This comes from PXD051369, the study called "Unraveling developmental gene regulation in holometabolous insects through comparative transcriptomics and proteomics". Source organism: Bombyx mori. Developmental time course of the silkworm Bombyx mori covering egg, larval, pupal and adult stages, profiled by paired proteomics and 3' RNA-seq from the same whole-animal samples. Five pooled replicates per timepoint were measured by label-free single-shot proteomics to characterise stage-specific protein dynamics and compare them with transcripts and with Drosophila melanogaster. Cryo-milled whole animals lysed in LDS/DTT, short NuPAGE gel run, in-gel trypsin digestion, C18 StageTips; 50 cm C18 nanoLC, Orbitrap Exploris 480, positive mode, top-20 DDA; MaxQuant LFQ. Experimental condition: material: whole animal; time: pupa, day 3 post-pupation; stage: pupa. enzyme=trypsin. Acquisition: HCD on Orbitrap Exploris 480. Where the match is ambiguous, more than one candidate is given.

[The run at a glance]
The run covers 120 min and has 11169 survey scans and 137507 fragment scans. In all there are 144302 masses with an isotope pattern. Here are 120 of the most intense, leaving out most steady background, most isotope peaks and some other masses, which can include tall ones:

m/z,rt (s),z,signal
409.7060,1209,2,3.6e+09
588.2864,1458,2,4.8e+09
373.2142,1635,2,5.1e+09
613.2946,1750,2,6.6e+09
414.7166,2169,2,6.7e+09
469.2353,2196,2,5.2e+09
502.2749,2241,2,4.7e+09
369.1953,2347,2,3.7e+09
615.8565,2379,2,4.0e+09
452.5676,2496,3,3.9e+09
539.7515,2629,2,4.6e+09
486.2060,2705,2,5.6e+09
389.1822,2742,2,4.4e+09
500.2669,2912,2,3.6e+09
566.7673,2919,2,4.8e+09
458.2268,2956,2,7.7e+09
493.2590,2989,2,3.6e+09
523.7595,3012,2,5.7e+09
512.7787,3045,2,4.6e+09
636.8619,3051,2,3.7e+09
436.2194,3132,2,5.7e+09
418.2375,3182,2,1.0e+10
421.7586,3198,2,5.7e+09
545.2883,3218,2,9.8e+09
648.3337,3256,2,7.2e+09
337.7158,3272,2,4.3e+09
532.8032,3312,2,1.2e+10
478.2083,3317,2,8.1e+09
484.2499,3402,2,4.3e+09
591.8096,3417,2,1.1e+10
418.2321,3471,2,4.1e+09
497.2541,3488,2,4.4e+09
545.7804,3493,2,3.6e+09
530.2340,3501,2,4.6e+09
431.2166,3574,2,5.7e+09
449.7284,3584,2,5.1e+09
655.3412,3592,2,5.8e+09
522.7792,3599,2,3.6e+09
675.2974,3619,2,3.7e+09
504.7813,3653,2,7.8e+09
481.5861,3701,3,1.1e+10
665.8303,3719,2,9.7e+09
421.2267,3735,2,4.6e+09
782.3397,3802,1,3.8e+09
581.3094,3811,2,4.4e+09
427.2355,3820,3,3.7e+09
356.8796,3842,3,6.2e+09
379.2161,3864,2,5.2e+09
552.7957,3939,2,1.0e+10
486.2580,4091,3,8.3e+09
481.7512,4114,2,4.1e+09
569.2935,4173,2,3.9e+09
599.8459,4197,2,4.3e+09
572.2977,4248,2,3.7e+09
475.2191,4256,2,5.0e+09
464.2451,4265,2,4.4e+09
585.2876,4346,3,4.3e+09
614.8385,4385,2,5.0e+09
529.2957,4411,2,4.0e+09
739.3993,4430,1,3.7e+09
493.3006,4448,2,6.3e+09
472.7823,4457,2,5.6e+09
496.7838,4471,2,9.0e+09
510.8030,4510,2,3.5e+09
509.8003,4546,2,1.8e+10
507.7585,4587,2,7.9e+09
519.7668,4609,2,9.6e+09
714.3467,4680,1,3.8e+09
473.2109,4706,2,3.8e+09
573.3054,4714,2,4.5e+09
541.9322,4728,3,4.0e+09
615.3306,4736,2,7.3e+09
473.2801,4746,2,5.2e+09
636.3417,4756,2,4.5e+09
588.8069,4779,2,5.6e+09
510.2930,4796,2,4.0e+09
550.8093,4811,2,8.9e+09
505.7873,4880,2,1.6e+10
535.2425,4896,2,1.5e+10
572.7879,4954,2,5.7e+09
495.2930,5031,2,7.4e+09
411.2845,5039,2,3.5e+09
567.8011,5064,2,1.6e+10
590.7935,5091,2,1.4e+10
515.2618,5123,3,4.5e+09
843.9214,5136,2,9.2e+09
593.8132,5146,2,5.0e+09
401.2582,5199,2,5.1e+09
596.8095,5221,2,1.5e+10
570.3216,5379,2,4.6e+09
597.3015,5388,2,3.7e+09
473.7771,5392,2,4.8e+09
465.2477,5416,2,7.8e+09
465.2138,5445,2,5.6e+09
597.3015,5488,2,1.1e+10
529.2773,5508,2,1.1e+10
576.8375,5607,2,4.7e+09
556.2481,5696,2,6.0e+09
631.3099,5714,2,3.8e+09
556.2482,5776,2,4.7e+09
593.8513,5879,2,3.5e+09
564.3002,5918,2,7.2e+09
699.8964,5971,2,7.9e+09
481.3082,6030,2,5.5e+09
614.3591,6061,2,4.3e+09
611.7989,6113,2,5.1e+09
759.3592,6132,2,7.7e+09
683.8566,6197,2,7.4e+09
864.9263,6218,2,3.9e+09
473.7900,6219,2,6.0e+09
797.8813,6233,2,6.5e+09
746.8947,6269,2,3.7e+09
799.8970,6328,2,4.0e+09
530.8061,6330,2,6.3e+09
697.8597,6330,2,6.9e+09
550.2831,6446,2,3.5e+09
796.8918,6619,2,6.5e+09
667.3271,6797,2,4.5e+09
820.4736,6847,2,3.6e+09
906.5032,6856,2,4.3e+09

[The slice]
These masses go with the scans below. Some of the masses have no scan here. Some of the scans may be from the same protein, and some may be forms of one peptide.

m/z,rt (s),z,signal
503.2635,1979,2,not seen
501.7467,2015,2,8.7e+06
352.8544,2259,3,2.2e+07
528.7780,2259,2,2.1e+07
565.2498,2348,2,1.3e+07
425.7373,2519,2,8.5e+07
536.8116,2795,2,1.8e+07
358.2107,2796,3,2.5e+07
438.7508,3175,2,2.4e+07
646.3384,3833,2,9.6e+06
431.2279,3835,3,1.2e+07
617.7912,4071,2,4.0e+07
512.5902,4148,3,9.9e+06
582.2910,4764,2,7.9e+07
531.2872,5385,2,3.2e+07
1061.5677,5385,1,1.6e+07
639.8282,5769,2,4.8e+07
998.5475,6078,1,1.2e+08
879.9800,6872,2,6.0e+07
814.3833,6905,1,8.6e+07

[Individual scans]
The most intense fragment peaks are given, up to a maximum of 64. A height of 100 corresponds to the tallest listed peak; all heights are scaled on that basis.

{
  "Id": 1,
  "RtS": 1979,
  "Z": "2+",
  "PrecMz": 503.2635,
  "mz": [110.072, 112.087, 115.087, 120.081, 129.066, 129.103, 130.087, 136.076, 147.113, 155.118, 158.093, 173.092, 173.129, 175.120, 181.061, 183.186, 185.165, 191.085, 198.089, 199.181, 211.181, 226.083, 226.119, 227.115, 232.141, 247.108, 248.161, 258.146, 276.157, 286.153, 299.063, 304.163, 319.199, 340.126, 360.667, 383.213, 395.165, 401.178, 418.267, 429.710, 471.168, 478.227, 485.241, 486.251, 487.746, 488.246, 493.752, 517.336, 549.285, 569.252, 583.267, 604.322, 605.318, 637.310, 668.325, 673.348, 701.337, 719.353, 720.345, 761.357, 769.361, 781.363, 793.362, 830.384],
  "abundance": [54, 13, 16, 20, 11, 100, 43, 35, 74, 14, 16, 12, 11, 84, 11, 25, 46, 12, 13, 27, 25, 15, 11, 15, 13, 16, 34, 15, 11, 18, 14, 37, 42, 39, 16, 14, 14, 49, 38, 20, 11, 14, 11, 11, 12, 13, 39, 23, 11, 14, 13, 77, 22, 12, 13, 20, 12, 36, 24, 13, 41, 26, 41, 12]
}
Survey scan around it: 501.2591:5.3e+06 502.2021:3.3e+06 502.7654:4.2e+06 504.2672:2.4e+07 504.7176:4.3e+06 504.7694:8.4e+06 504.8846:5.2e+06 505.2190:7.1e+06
Proposed sequence: QNNMVVATK via the M+1 peak 90%
Source protein: Sex-specific storage-protein 1 (SP1, P09179)
Annotated peaks: 129.103 y1-H2O, 130.087 y1-NH3, 147.113 y1, 226.083 b2-NH3, 248.161 y2, 319.199 y3, 340.126 b3-NH3, 418.267 y4, 471.168 b4-NH3, 517.336 y5, 569.252 b5-H2O, 668.325 b6-H2O

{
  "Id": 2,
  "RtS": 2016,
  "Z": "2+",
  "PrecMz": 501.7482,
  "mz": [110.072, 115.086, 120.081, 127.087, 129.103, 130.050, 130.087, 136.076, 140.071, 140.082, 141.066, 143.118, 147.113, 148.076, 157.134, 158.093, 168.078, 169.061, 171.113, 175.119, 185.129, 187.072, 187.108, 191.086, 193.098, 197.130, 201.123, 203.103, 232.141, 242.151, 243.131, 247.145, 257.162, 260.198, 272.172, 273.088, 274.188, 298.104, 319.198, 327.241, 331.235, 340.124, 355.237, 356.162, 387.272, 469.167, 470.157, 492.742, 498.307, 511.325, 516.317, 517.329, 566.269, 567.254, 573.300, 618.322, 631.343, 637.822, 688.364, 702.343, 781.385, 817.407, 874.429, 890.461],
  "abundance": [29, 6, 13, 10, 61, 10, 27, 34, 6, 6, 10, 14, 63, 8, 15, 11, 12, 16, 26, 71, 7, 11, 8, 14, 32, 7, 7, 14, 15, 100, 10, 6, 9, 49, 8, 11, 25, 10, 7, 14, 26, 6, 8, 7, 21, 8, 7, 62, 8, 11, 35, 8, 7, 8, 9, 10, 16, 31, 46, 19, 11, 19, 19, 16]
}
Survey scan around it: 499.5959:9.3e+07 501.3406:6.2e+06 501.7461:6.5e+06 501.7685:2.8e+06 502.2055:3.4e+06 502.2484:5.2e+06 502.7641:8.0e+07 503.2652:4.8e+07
Proposed sequence: QGEGDEIVR 99%
Source protein: Ubiquitin-like-conjugating enzyme ATG3 (100216351, B7TYK4)
Annotated peaks: 158.093 a2, 168.078 b2-H2O, 169.061 b2-NH3, 175.119 y1, 257.162 y2-NH3, 274.188 y2, 298.104 b3-NH3, 387.272 y3, 469.167 b5-H2O, 470.157 b5-NH3, 492.742 precursor-H2O++, 498.307 y4-H2O, 516.317 y4, 631.343 y5, 688.364 y6, 817.407 y7, 874.429 y8

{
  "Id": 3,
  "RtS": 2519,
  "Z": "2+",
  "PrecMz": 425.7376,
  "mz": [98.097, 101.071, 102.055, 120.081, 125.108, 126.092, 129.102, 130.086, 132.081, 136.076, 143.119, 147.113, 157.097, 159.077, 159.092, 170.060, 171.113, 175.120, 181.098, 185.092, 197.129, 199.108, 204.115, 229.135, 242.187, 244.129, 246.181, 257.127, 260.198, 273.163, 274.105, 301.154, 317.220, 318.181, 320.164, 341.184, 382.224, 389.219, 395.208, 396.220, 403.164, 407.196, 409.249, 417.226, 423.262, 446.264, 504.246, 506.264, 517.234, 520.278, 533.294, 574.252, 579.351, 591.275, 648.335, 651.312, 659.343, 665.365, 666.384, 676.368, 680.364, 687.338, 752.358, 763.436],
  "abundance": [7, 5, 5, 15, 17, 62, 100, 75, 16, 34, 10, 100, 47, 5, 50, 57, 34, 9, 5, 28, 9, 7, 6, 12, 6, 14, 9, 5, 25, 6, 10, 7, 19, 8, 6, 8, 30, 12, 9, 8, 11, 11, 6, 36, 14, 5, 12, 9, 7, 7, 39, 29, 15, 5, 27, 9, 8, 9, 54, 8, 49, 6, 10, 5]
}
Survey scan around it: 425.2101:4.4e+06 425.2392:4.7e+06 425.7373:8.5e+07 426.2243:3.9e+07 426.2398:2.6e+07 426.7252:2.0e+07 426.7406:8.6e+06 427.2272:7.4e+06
Proposed sequence: SPSGVYLK 90%
Source protein: Uncharacterized protein (A0A8R2DJC1)
Annotated peaks: 129.102 y1-H2O, 130.086 y1-NH3, 136.076 imm. Y, 147.113 y1, 157.097 a2, 185.092 b2, 242.187 y2-H2O, 244.129 a3, 260.198 y2, 320.164 int(GVY), 341.184 int(PSGV), 382.224 y7++, 407.196 int(SGVY), 417.226 precursor-NH3++, 423.262 y3, 504.246 int(PSGVY), 579.351 y5, 591.275 b6, 666.384 y6, 763.436 y7

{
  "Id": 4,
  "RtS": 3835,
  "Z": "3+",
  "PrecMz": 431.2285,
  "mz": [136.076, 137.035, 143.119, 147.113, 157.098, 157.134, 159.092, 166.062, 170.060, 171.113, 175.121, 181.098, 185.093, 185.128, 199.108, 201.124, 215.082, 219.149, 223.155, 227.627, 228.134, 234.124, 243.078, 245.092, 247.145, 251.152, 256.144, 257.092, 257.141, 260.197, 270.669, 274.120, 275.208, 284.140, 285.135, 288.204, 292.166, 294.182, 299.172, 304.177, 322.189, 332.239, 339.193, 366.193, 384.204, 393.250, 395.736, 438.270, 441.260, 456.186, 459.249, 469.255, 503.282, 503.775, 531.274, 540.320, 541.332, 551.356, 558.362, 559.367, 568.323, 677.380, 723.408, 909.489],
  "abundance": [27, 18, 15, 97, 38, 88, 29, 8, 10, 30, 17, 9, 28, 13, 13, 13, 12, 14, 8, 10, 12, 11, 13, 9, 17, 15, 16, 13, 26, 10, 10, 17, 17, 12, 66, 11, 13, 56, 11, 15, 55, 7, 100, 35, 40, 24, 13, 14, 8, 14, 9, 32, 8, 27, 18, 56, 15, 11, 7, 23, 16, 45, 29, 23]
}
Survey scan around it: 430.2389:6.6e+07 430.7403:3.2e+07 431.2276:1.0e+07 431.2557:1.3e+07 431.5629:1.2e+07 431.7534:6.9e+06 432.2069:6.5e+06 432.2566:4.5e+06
Proposed sequence: SPTPWGDLYKK 99%
Source protein: Uncharacterized protein (A0A8R2DJC1)
Annotated peaks: 136.076 imm. Y, 147.113 y1, 157.098 a2, 159.092 imm. W, 185.093 b2, 275.208 y2, 438.270 y3, 456.186 int(PWGD), 503.775 y8++, 551.356 y4, 723.408 y6, 909.489 y7
Probable co-eluting peptide: ALHFVFK, 2+, precursor 431.25. Ions: 185.128 b2, 294.182 y2, 322.189 b3, 393.250 y3, 469.255 b4, 540.320 y4, 568.323 b5, 677.380 y5

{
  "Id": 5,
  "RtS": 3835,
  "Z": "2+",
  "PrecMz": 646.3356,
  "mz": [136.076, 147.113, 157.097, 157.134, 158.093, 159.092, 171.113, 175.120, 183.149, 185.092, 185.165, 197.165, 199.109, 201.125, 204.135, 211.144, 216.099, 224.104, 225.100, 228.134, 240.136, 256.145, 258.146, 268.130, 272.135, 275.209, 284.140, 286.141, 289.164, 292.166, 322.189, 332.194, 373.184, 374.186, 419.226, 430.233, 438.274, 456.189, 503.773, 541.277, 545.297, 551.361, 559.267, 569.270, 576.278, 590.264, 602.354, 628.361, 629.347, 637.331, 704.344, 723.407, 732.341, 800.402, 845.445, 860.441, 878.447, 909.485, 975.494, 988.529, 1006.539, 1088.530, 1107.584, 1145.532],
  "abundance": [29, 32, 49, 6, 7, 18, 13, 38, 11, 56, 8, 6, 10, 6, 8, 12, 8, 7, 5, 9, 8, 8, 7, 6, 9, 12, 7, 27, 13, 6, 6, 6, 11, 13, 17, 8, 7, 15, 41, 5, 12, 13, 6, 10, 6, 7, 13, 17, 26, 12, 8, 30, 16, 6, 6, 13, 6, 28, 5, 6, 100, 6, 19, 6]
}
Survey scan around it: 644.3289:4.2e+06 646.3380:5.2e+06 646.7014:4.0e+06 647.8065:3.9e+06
The same neutral mass as scan 4, in a different charge state and at about the same time. Shared peaks include scan 4's b2, y1, y2, y3, y4, y6, y7 and y8++.
Proposed sequence: SPTPWGDLYKK 99%
Source protein: Uncharacterized protein (A0A8R2DJC1)
Annotated peaks: 136.076 imm. Y, 147.113 y1, 157.097 a2, 159.092 imm. W, 171.113 int(PT-CO), 185.092 b2, 199.109 int(PT), 256.145 int(PW-CO), 258.146 a3, 268.130 b3-H2O, 275.209 y2, 284.140 int(PW), 286.141 b3, 292.166 int(YK), 438.274 y3, 456.189 int(PWGD), 503.773 y8++, 541.277 a5, 545.297 y9-H2O++, 551.361 y4, 569.270 b5, 637.331 precursor-H2O++, 723.407 y6, 732.341 int(PWGDLY), 909.485 y7, 988.529 y8-H2O, 1006.539 y8, 1107.584 y9

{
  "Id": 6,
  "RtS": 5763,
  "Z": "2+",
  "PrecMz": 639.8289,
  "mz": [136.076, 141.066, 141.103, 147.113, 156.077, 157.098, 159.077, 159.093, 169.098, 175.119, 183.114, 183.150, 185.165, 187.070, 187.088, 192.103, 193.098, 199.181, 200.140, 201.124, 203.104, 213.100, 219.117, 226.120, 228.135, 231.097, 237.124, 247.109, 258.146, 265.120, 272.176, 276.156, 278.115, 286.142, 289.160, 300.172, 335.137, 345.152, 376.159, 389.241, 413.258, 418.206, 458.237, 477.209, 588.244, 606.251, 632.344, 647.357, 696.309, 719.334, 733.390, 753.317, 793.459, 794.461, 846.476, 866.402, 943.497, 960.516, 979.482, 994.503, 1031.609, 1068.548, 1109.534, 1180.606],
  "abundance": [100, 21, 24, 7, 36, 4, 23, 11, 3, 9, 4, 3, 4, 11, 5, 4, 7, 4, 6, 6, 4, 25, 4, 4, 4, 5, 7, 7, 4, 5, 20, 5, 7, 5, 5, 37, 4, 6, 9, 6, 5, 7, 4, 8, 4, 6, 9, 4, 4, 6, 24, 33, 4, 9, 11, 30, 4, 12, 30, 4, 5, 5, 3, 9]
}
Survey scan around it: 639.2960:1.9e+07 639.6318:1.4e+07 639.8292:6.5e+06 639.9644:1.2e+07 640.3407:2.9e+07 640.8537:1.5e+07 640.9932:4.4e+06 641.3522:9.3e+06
Proposed sequence: LWLIGYDENR 99%
Source protein: Ubiquitin-like-conjugating enzyme ATG3 (100216351, B7TYK4)
Annotated peaks: 136.076 imm. Y, 159.093 imm. W, 175.119 y1, 272.176 a2, 289.160 y2, 300.172 b2, 413.258 b3, 418.206 y3, 753.317 y6, 866.402 y7, 979.482 y8
Probable co-eluting peptide: GEYTENLDKFLETYGH, 3+, precursor 639.30. Ions: 156.077 y1, 187.070 b2, 213.100 y2, 376.159 y3, 477.209 y4, 606.251 y5, 719.334 y6, 994.503 y8, 1109.534 y9

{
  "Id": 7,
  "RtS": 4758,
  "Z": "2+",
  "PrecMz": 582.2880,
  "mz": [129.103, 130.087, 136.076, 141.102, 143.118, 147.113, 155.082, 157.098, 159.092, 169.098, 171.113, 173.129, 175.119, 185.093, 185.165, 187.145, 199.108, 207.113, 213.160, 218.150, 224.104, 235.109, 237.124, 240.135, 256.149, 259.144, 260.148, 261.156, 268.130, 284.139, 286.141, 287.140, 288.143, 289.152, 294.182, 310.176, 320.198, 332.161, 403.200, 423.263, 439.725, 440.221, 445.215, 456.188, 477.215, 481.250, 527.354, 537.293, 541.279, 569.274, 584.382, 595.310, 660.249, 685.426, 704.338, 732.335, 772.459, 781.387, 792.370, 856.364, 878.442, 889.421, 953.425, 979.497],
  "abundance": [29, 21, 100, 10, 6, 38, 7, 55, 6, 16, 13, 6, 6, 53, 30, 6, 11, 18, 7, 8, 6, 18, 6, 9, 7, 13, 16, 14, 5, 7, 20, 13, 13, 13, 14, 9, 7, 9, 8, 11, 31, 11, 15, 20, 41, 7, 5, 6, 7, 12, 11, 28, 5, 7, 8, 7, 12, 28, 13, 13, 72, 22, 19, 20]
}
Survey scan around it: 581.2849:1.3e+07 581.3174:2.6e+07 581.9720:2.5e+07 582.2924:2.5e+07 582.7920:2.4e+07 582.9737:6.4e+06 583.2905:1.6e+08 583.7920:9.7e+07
Compared with scan 5, the neutral mass is about 128.10 Da lighter. Shared peaks include that scan's b2, b3, b5 and y1. Moved by the same mass: that scan's y3 to 310.176 (y2 here), y4 to 423.263 (y3 here), y6 to 595.310 (y5 here), y7 to 781.387 (y6 here), y8 to 878.442 (y7 here).
Proposed sequence: SPTPWGDLYK 90%
Source protein: Uncharacterized protein (A0A8R2DJC1)
Annotated peaks: 129.103 y1-H2O, 130.087 y1-NH3, 136.076 imm. Y, 147.113 y1, 157.098 a2, 159.092 imm. W, 171.113 int(PT-CO), 185.093 b2, 199.108 int(PT), 268.130 b3-H2O, 284.139 int(PW), 286.141 b3, 289.152 y5-H2O++, 310.176 y2, 423.263 y3, 439.725 y7++, 456.188 int(PWGD), 541.279 a5, 569.274 b5, 595.310 y5, 732.335 int(PWGDLY), 781.387 y6, 878.442 y7, 979.497 y8

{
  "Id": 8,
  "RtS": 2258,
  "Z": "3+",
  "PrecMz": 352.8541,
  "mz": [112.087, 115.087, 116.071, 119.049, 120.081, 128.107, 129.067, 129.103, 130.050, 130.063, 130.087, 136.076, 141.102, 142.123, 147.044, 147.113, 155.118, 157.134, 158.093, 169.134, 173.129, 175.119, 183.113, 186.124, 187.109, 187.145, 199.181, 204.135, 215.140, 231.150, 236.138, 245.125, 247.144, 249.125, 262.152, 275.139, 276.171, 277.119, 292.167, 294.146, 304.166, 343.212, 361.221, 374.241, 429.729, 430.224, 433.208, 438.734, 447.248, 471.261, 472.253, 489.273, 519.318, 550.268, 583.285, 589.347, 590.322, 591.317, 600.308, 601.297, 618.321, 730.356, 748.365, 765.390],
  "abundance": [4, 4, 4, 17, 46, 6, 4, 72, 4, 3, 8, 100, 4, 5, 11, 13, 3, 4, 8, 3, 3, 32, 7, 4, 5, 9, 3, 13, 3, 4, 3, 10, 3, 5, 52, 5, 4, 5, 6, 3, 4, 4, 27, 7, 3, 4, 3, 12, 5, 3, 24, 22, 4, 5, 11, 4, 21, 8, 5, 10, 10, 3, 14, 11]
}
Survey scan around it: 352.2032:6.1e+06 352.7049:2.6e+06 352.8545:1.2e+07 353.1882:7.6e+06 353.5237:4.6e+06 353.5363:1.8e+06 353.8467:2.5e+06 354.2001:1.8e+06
Proposed sequence: YKFEQVSR 99%
Source protein: Uncharacterized protein (A0A8R2DJC1)
Annotated peaks: 112.087 imm. R-NH3, 120.081 imm. F, 136.076 imm. Y, 158.093 y1-NH3, 175.119 y1, 187.109 int(VS), 236.138 y4-H2O++, 245.125 y2-NH3, 249.125 int(FE-CO), 262.152 y2, 275.139 b2-NH3, 276.171 int(KF), 277.119 int(FE), 292.167 b2, 343.212 y3-H2O, 361.221 y3, 433.208 b7-NH3++, 438.734 y7-NH3++, 447.248 y7++, 472.253 y4-NH3, 550.268 b4-H2O, 600.308 y5-H2O, 601.297 y5-NH3, 618.321 y5, 748.365 y6-NH3, 765.390 y6

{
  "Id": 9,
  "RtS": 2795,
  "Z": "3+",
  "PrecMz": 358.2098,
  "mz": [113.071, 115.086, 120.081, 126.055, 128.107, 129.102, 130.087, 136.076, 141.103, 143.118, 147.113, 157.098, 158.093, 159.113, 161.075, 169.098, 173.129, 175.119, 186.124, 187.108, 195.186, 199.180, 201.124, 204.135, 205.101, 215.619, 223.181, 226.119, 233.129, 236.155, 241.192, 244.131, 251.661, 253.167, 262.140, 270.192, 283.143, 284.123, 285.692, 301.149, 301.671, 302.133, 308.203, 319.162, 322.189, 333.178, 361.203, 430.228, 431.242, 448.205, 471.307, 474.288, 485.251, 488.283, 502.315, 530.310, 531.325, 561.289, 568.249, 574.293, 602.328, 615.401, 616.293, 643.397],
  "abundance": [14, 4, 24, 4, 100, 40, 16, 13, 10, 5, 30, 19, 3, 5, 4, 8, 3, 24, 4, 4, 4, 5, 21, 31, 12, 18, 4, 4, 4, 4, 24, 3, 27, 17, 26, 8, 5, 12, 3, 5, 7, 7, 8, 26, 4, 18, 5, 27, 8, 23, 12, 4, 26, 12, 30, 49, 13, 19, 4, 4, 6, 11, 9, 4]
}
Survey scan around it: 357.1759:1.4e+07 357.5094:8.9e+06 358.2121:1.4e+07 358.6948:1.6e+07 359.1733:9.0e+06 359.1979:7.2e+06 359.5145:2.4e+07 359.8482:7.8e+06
Proposed sequence: IRPYLPADK 99%
Source protein: Ubiquitin-like-conjugating enzyme ATG3 (100216351, B7TYK4)
Annotated peaks: 129.102 y1-H2O, 130.087 y1-NH3, 136.076 imm. Y, 147.113 y1, 175.119 b3-H2O++, 215.619 y4++, 244.131 y2-H2O, 253.167 b2-NH3, 262.140 y2, 270.192 b2, 284.123 int(PAD), 333.178 y3, 430.228 y4, 502.315 a4, 530.310 b4, 615.401 a5, 643.397 b5

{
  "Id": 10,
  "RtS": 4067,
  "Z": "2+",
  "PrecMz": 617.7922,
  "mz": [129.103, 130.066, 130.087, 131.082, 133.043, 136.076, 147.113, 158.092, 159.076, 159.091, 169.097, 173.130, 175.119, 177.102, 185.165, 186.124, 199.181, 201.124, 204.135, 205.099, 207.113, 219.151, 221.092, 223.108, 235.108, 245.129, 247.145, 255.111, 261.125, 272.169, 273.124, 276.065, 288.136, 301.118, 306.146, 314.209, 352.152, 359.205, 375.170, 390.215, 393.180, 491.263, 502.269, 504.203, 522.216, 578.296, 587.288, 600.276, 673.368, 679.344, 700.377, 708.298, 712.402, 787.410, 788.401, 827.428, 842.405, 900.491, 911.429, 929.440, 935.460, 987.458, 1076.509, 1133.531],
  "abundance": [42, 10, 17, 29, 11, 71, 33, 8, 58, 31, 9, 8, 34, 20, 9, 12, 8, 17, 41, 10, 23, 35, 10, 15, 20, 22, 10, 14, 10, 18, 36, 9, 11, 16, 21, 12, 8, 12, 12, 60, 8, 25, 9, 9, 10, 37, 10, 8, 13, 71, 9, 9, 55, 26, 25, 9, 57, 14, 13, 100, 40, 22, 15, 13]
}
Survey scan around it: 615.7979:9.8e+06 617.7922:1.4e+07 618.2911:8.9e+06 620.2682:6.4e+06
Proposed sequence: TGFSYTSTWGK 99%
Source protein: Uncharacterized protein (A0A8R2DJC1)
Annotated peaks: 129.103 y1-H2O, 130.087 y1-NH3, 131.082 a2, 136.076 imm. Y, 147.113 y1, 159.076 b2, 159.091 imm. W, 177.102 int(GF-CO), 186.124 y2-H2O, 204.135 y2, 205.099 int(GF), 207.113 int(FS-CO), 235.108 int(FS), 288.136 b3-H2O, 306.146 b3, 352.152 int(SYT), 375.170 b4-H2O, 390.215 y3, 393.180 b4, 491.263 y4, 578.296 y5, 679.344 y6, 842.405 y7, 911.429 y8-H2O, 929.440 y8, 1076.509 y9, 1133.531 y10
Probable co-eluting peptide: YGLLSLTSSHR, 2+, precursor 617.33. Ions: 175.119 y1, 221.092 b2, 587.288 y5, 700.377 y6, 787.410 y7, 900.491 y8

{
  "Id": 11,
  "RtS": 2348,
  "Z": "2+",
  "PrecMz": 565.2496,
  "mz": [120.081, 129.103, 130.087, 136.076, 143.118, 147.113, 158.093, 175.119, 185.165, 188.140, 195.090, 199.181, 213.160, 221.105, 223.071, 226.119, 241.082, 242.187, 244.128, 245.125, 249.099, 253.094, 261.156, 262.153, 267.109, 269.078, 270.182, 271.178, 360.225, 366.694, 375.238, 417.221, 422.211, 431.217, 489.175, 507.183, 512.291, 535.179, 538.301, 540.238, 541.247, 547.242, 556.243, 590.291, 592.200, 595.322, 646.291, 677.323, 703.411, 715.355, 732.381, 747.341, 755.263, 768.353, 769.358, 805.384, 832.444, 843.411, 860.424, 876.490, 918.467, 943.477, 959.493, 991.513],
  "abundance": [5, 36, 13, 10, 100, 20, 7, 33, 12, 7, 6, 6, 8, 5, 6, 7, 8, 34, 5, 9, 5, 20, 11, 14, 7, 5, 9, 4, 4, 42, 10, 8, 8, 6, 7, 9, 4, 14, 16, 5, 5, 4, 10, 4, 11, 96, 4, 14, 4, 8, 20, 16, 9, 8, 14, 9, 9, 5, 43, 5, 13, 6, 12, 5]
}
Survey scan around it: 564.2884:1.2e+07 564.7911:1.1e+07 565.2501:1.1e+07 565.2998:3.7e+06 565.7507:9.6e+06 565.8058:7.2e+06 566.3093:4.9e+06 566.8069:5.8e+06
Proposed sequence: no confident match

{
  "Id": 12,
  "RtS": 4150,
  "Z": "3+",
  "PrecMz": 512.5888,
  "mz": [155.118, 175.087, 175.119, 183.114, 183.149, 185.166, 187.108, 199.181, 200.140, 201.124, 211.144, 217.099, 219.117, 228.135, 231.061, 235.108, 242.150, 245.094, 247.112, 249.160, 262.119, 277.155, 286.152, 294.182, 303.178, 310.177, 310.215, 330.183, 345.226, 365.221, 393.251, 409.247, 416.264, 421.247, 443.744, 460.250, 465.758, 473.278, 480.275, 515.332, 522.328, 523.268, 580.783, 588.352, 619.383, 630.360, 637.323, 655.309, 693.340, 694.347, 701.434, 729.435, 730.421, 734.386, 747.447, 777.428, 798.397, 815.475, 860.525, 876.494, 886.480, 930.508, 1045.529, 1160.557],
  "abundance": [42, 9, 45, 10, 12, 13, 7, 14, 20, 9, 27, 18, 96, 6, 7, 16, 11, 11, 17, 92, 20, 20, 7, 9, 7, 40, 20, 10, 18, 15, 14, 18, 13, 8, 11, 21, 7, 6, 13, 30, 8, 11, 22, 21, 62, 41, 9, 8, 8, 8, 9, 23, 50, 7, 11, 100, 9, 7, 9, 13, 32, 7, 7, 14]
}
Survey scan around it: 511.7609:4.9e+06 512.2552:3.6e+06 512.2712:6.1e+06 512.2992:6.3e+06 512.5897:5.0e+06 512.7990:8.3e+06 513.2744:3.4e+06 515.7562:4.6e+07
Proposed sequence: FNIDDDNLKDAVR via the M+1 peak 99%
Source protein: Uncharacterized protein (A0A8R2DJC1)
Annotated peaks: 175.119 y1, 245.094 b2-NH3, 262.119 b2, 345.226 y3, 460.250 y4, 465.758 y8++, 523.268 y9++, 580.783 y10++, 588.352 y5, 637.323 y11++, 694.347 y12++, 701.434 y6, 815.475 y7, 930.508 y8, 1045.529 y9, 1160.557 y10

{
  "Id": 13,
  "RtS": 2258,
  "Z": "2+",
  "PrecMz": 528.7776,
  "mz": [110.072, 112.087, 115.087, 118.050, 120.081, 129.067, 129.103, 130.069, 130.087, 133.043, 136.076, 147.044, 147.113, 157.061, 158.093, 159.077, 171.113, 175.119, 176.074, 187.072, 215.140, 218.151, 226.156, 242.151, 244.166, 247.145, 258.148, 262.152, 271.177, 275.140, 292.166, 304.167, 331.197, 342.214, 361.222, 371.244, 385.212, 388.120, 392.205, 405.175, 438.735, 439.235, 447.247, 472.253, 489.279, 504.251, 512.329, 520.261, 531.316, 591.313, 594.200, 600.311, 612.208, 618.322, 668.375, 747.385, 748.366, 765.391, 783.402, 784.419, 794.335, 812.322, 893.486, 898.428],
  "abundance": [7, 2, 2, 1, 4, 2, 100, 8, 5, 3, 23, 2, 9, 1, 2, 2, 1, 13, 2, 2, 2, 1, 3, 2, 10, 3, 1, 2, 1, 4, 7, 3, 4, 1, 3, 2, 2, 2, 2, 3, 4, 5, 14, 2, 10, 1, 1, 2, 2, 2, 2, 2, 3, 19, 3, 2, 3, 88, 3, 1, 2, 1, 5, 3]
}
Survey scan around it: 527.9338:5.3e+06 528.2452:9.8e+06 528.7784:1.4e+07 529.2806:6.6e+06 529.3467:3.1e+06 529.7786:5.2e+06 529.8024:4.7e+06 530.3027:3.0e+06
Same neutral mass as scan 8, in a different charge state and at about the same time. Recurring here: scan 8's b2, y1, y2, y3, y5, y6 and y7++.
Proposed sequence: YKFEQVSR 99%
Source protein: Uncharacterized protein (A0A8R2DJC1)
Annotated peaks: 112.087 imm. R-NH3, 120.081 imm. F, 136.076 imm. Y, 158.093 y1-NH3, 175.119 y1, 262.152 y2, 275.140 b2-NH3, 292.166 b2, 361.222 y3, 405.175 int(FEQ), 438.735 y7-NH3++, 439.235 b3, 447.247 y7++, 472.253 y4-NH3, 489.279 y4, 520.261 precursor-NH3++, 600.311 y5-H2O, 618.322 y5, 747.385 y6-H2O, 748.366 y6-NH3, 765.391 y6, 893.486 y7

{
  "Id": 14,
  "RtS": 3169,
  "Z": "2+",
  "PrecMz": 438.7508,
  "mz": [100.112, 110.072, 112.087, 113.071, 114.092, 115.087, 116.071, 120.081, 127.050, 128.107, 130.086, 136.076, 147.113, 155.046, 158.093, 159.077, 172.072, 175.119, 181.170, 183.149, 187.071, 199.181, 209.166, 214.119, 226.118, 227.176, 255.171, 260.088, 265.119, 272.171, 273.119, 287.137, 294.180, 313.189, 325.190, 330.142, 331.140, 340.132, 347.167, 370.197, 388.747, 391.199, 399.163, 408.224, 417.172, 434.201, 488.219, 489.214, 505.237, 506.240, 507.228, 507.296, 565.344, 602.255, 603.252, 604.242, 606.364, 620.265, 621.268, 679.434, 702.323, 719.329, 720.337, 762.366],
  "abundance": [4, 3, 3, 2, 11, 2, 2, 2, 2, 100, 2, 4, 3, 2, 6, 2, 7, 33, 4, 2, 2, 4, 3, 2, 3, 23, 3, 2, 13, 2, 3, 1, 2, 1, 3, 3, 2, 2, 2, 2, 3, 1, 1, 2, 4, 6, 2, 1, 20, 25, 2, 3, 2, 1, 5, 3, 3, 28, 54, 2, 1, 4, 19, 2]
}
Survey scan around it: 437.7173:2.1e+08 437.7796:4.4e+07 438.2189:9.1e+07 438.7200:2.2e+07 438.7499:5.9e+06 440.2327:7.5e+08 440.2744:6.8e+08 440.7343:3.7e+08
Proposed sequence: GNVVVNFK 90%
Source protein: Uncharacterized protein (A0A8R2DJC1)
Annotated peaks: 120.081 imm. F, 130.086 y1-NH3, 147.113 y1, 155.046 b2-NH3, 172.072 b2, 294.180 y2, 391.199 y3-NH3, 408.224 y3, 507.296 y4, 606.364 y5

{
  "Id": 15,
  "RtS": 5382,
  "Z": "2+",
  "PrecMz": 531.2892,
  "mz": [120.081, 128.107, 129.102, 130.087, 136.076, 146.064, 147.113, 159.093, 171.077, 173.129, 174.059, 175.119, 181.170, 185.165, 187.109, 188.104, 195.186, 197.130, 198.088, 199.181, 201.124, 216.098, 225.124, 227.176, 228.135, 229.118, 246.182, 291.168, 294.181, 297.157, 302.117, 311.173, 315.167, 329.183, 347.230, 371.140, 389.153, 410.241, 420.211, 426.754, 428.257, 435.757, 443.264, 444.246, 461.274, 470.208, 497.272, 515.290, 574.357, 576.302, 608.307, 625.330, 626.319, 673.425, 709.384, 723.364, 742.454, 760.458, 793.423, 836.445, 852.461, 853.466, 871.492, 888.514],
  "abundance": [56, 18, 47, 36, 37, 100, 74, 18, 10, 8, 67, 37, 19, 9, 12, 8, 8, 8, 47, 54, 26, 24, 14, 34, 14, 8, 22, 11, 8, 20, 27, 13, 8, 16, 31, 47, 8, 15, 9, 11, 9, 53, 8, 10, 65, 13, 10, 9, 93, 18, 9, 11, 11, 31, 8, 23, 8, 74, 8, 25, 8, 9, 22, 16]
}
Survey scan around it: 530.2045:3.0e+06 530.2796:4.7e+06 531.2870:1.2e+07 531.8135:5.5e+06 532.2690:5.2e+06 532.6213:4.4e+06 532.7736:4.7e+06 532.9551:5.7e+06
Proposed sequence: (ac)-MQSVINTVK 99%
Source protein: Ubiquitin-like-conjugating enzyme ATG3 (100216351, B7TYK4)
Annotated peaks: 129.102 y1-H2O, 130.087 y1-NH3, 146.064 a1, 147.113 y1, 173.129 int(TV-CO), 174.059 b1, 187.109 int(SV), 188.104 int(QS-CO), 198.088 int(QS-H2O), 201.124 int(TV), 216.098 int(QS), 228.135 int(IN), 246.182 y2, 297.157 int(QSV-H2O), 302.117 b2, 311.173 int(INT-H2O), 315.167 int(QSV), 329.183 int(INT), 347.230 y3, 371.140 b3-H2O, 389.153 b3, 435.757 y8-H2O++, 443.264 y4-H2O, 444.246 y4-NH3, 461.274 y4, 470.208 b4-H2O, 574.357 y5, 673.425 y6, 742.454 y7-H2O, 760.458 y7, 871.492 y8-NH3, 888.514 y8
Probable co-eluting peptide: ILIFGVESGK, 2+, precursor 531.81. Ions: 227.176 b2, 291.168 y3, 420.211 y4, 576.302 y6, 723.364 y7

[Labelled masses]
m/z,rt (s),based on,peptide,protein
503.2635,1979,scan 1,QNNMVVATK via the M+1 peak,SP1
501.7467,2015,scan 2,QGEGDEIVR,Ubiquitin-like-conjugating enzyme ATG3 (B7TYK4)
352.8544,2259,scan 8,YKFEQVSR,Uncharacterized protein (A0A8R2DJC1)
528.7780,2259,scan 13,YKFEQVSR,Uncharacterized protein (A0A8R2DJC1)
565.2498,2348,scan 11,no label,-
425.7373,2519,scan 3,SPSGVYLK,Uncharacterized protein (A0A8R2DJC1)
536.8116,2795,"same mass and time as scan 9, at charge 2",IRPYLPADK,Ubiquitin-like-conjugating enzyme ATG3 (B7TYK4)
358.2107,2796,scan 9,IRPYLPADK,Ubiquitin-like-conjugating enzyme ATG3 (B7TYK4)
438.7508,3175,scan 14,GNVVVNFK,Uncharacterized protein (A0A8R2DJC1)
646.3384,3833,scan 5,SPTPWGDLYKK,Uncharacterized protein (A0A8R2DJC1)
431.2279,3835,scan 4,SPTPWGDLYKK,Uncharacterized protein (A0A8R2DJC1)
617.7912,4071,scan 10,TGFSYTSTWGK,Uncharacterized protein (A0A8R2DJC1)
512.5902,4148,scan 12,FNIDDDNLKDAVR via the M+1 peak,Uncharacterized protein (A0A8R2DJC1)
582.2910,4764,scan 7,SPTPWGDLYK,Uncharacterized protein (A0A8R2DJC1)
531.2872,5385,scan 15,(ac)-MQSVINTVK,Ubiquitin-like-conjugating enzyme ATG3 (B7TYK4)
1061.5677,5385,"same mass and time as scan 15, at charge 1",(ac)-MQSVINTVK,Ubiquitin-like-conjugating enzyme ATG3 (B7TYK4)
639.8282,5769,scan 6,LWLIGYDENR,Ubiquitin-like-conjugating enzyme ATG3 (B7TYK4)
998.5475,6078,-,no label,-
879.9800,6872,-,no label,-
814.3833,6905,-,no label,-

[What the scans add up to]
- Scans 2, 6, 9 and 15: 4 peptides of Ubiquitin-like-conjugating enzyme ATG3 (100216351, B7TYK4). These scans cover residues 1-9, 63-71, 196-204 and 223-232 of its 323 residues.
- Scans 3, 4, 5, 7, 8, 10, 12, 13 and 14: 7 peptides of Uncharacterized protein (A0A8R2DJC1). These scans cover residues 53-65, 71-97, 174-184 and 233-240 of its 293 residues.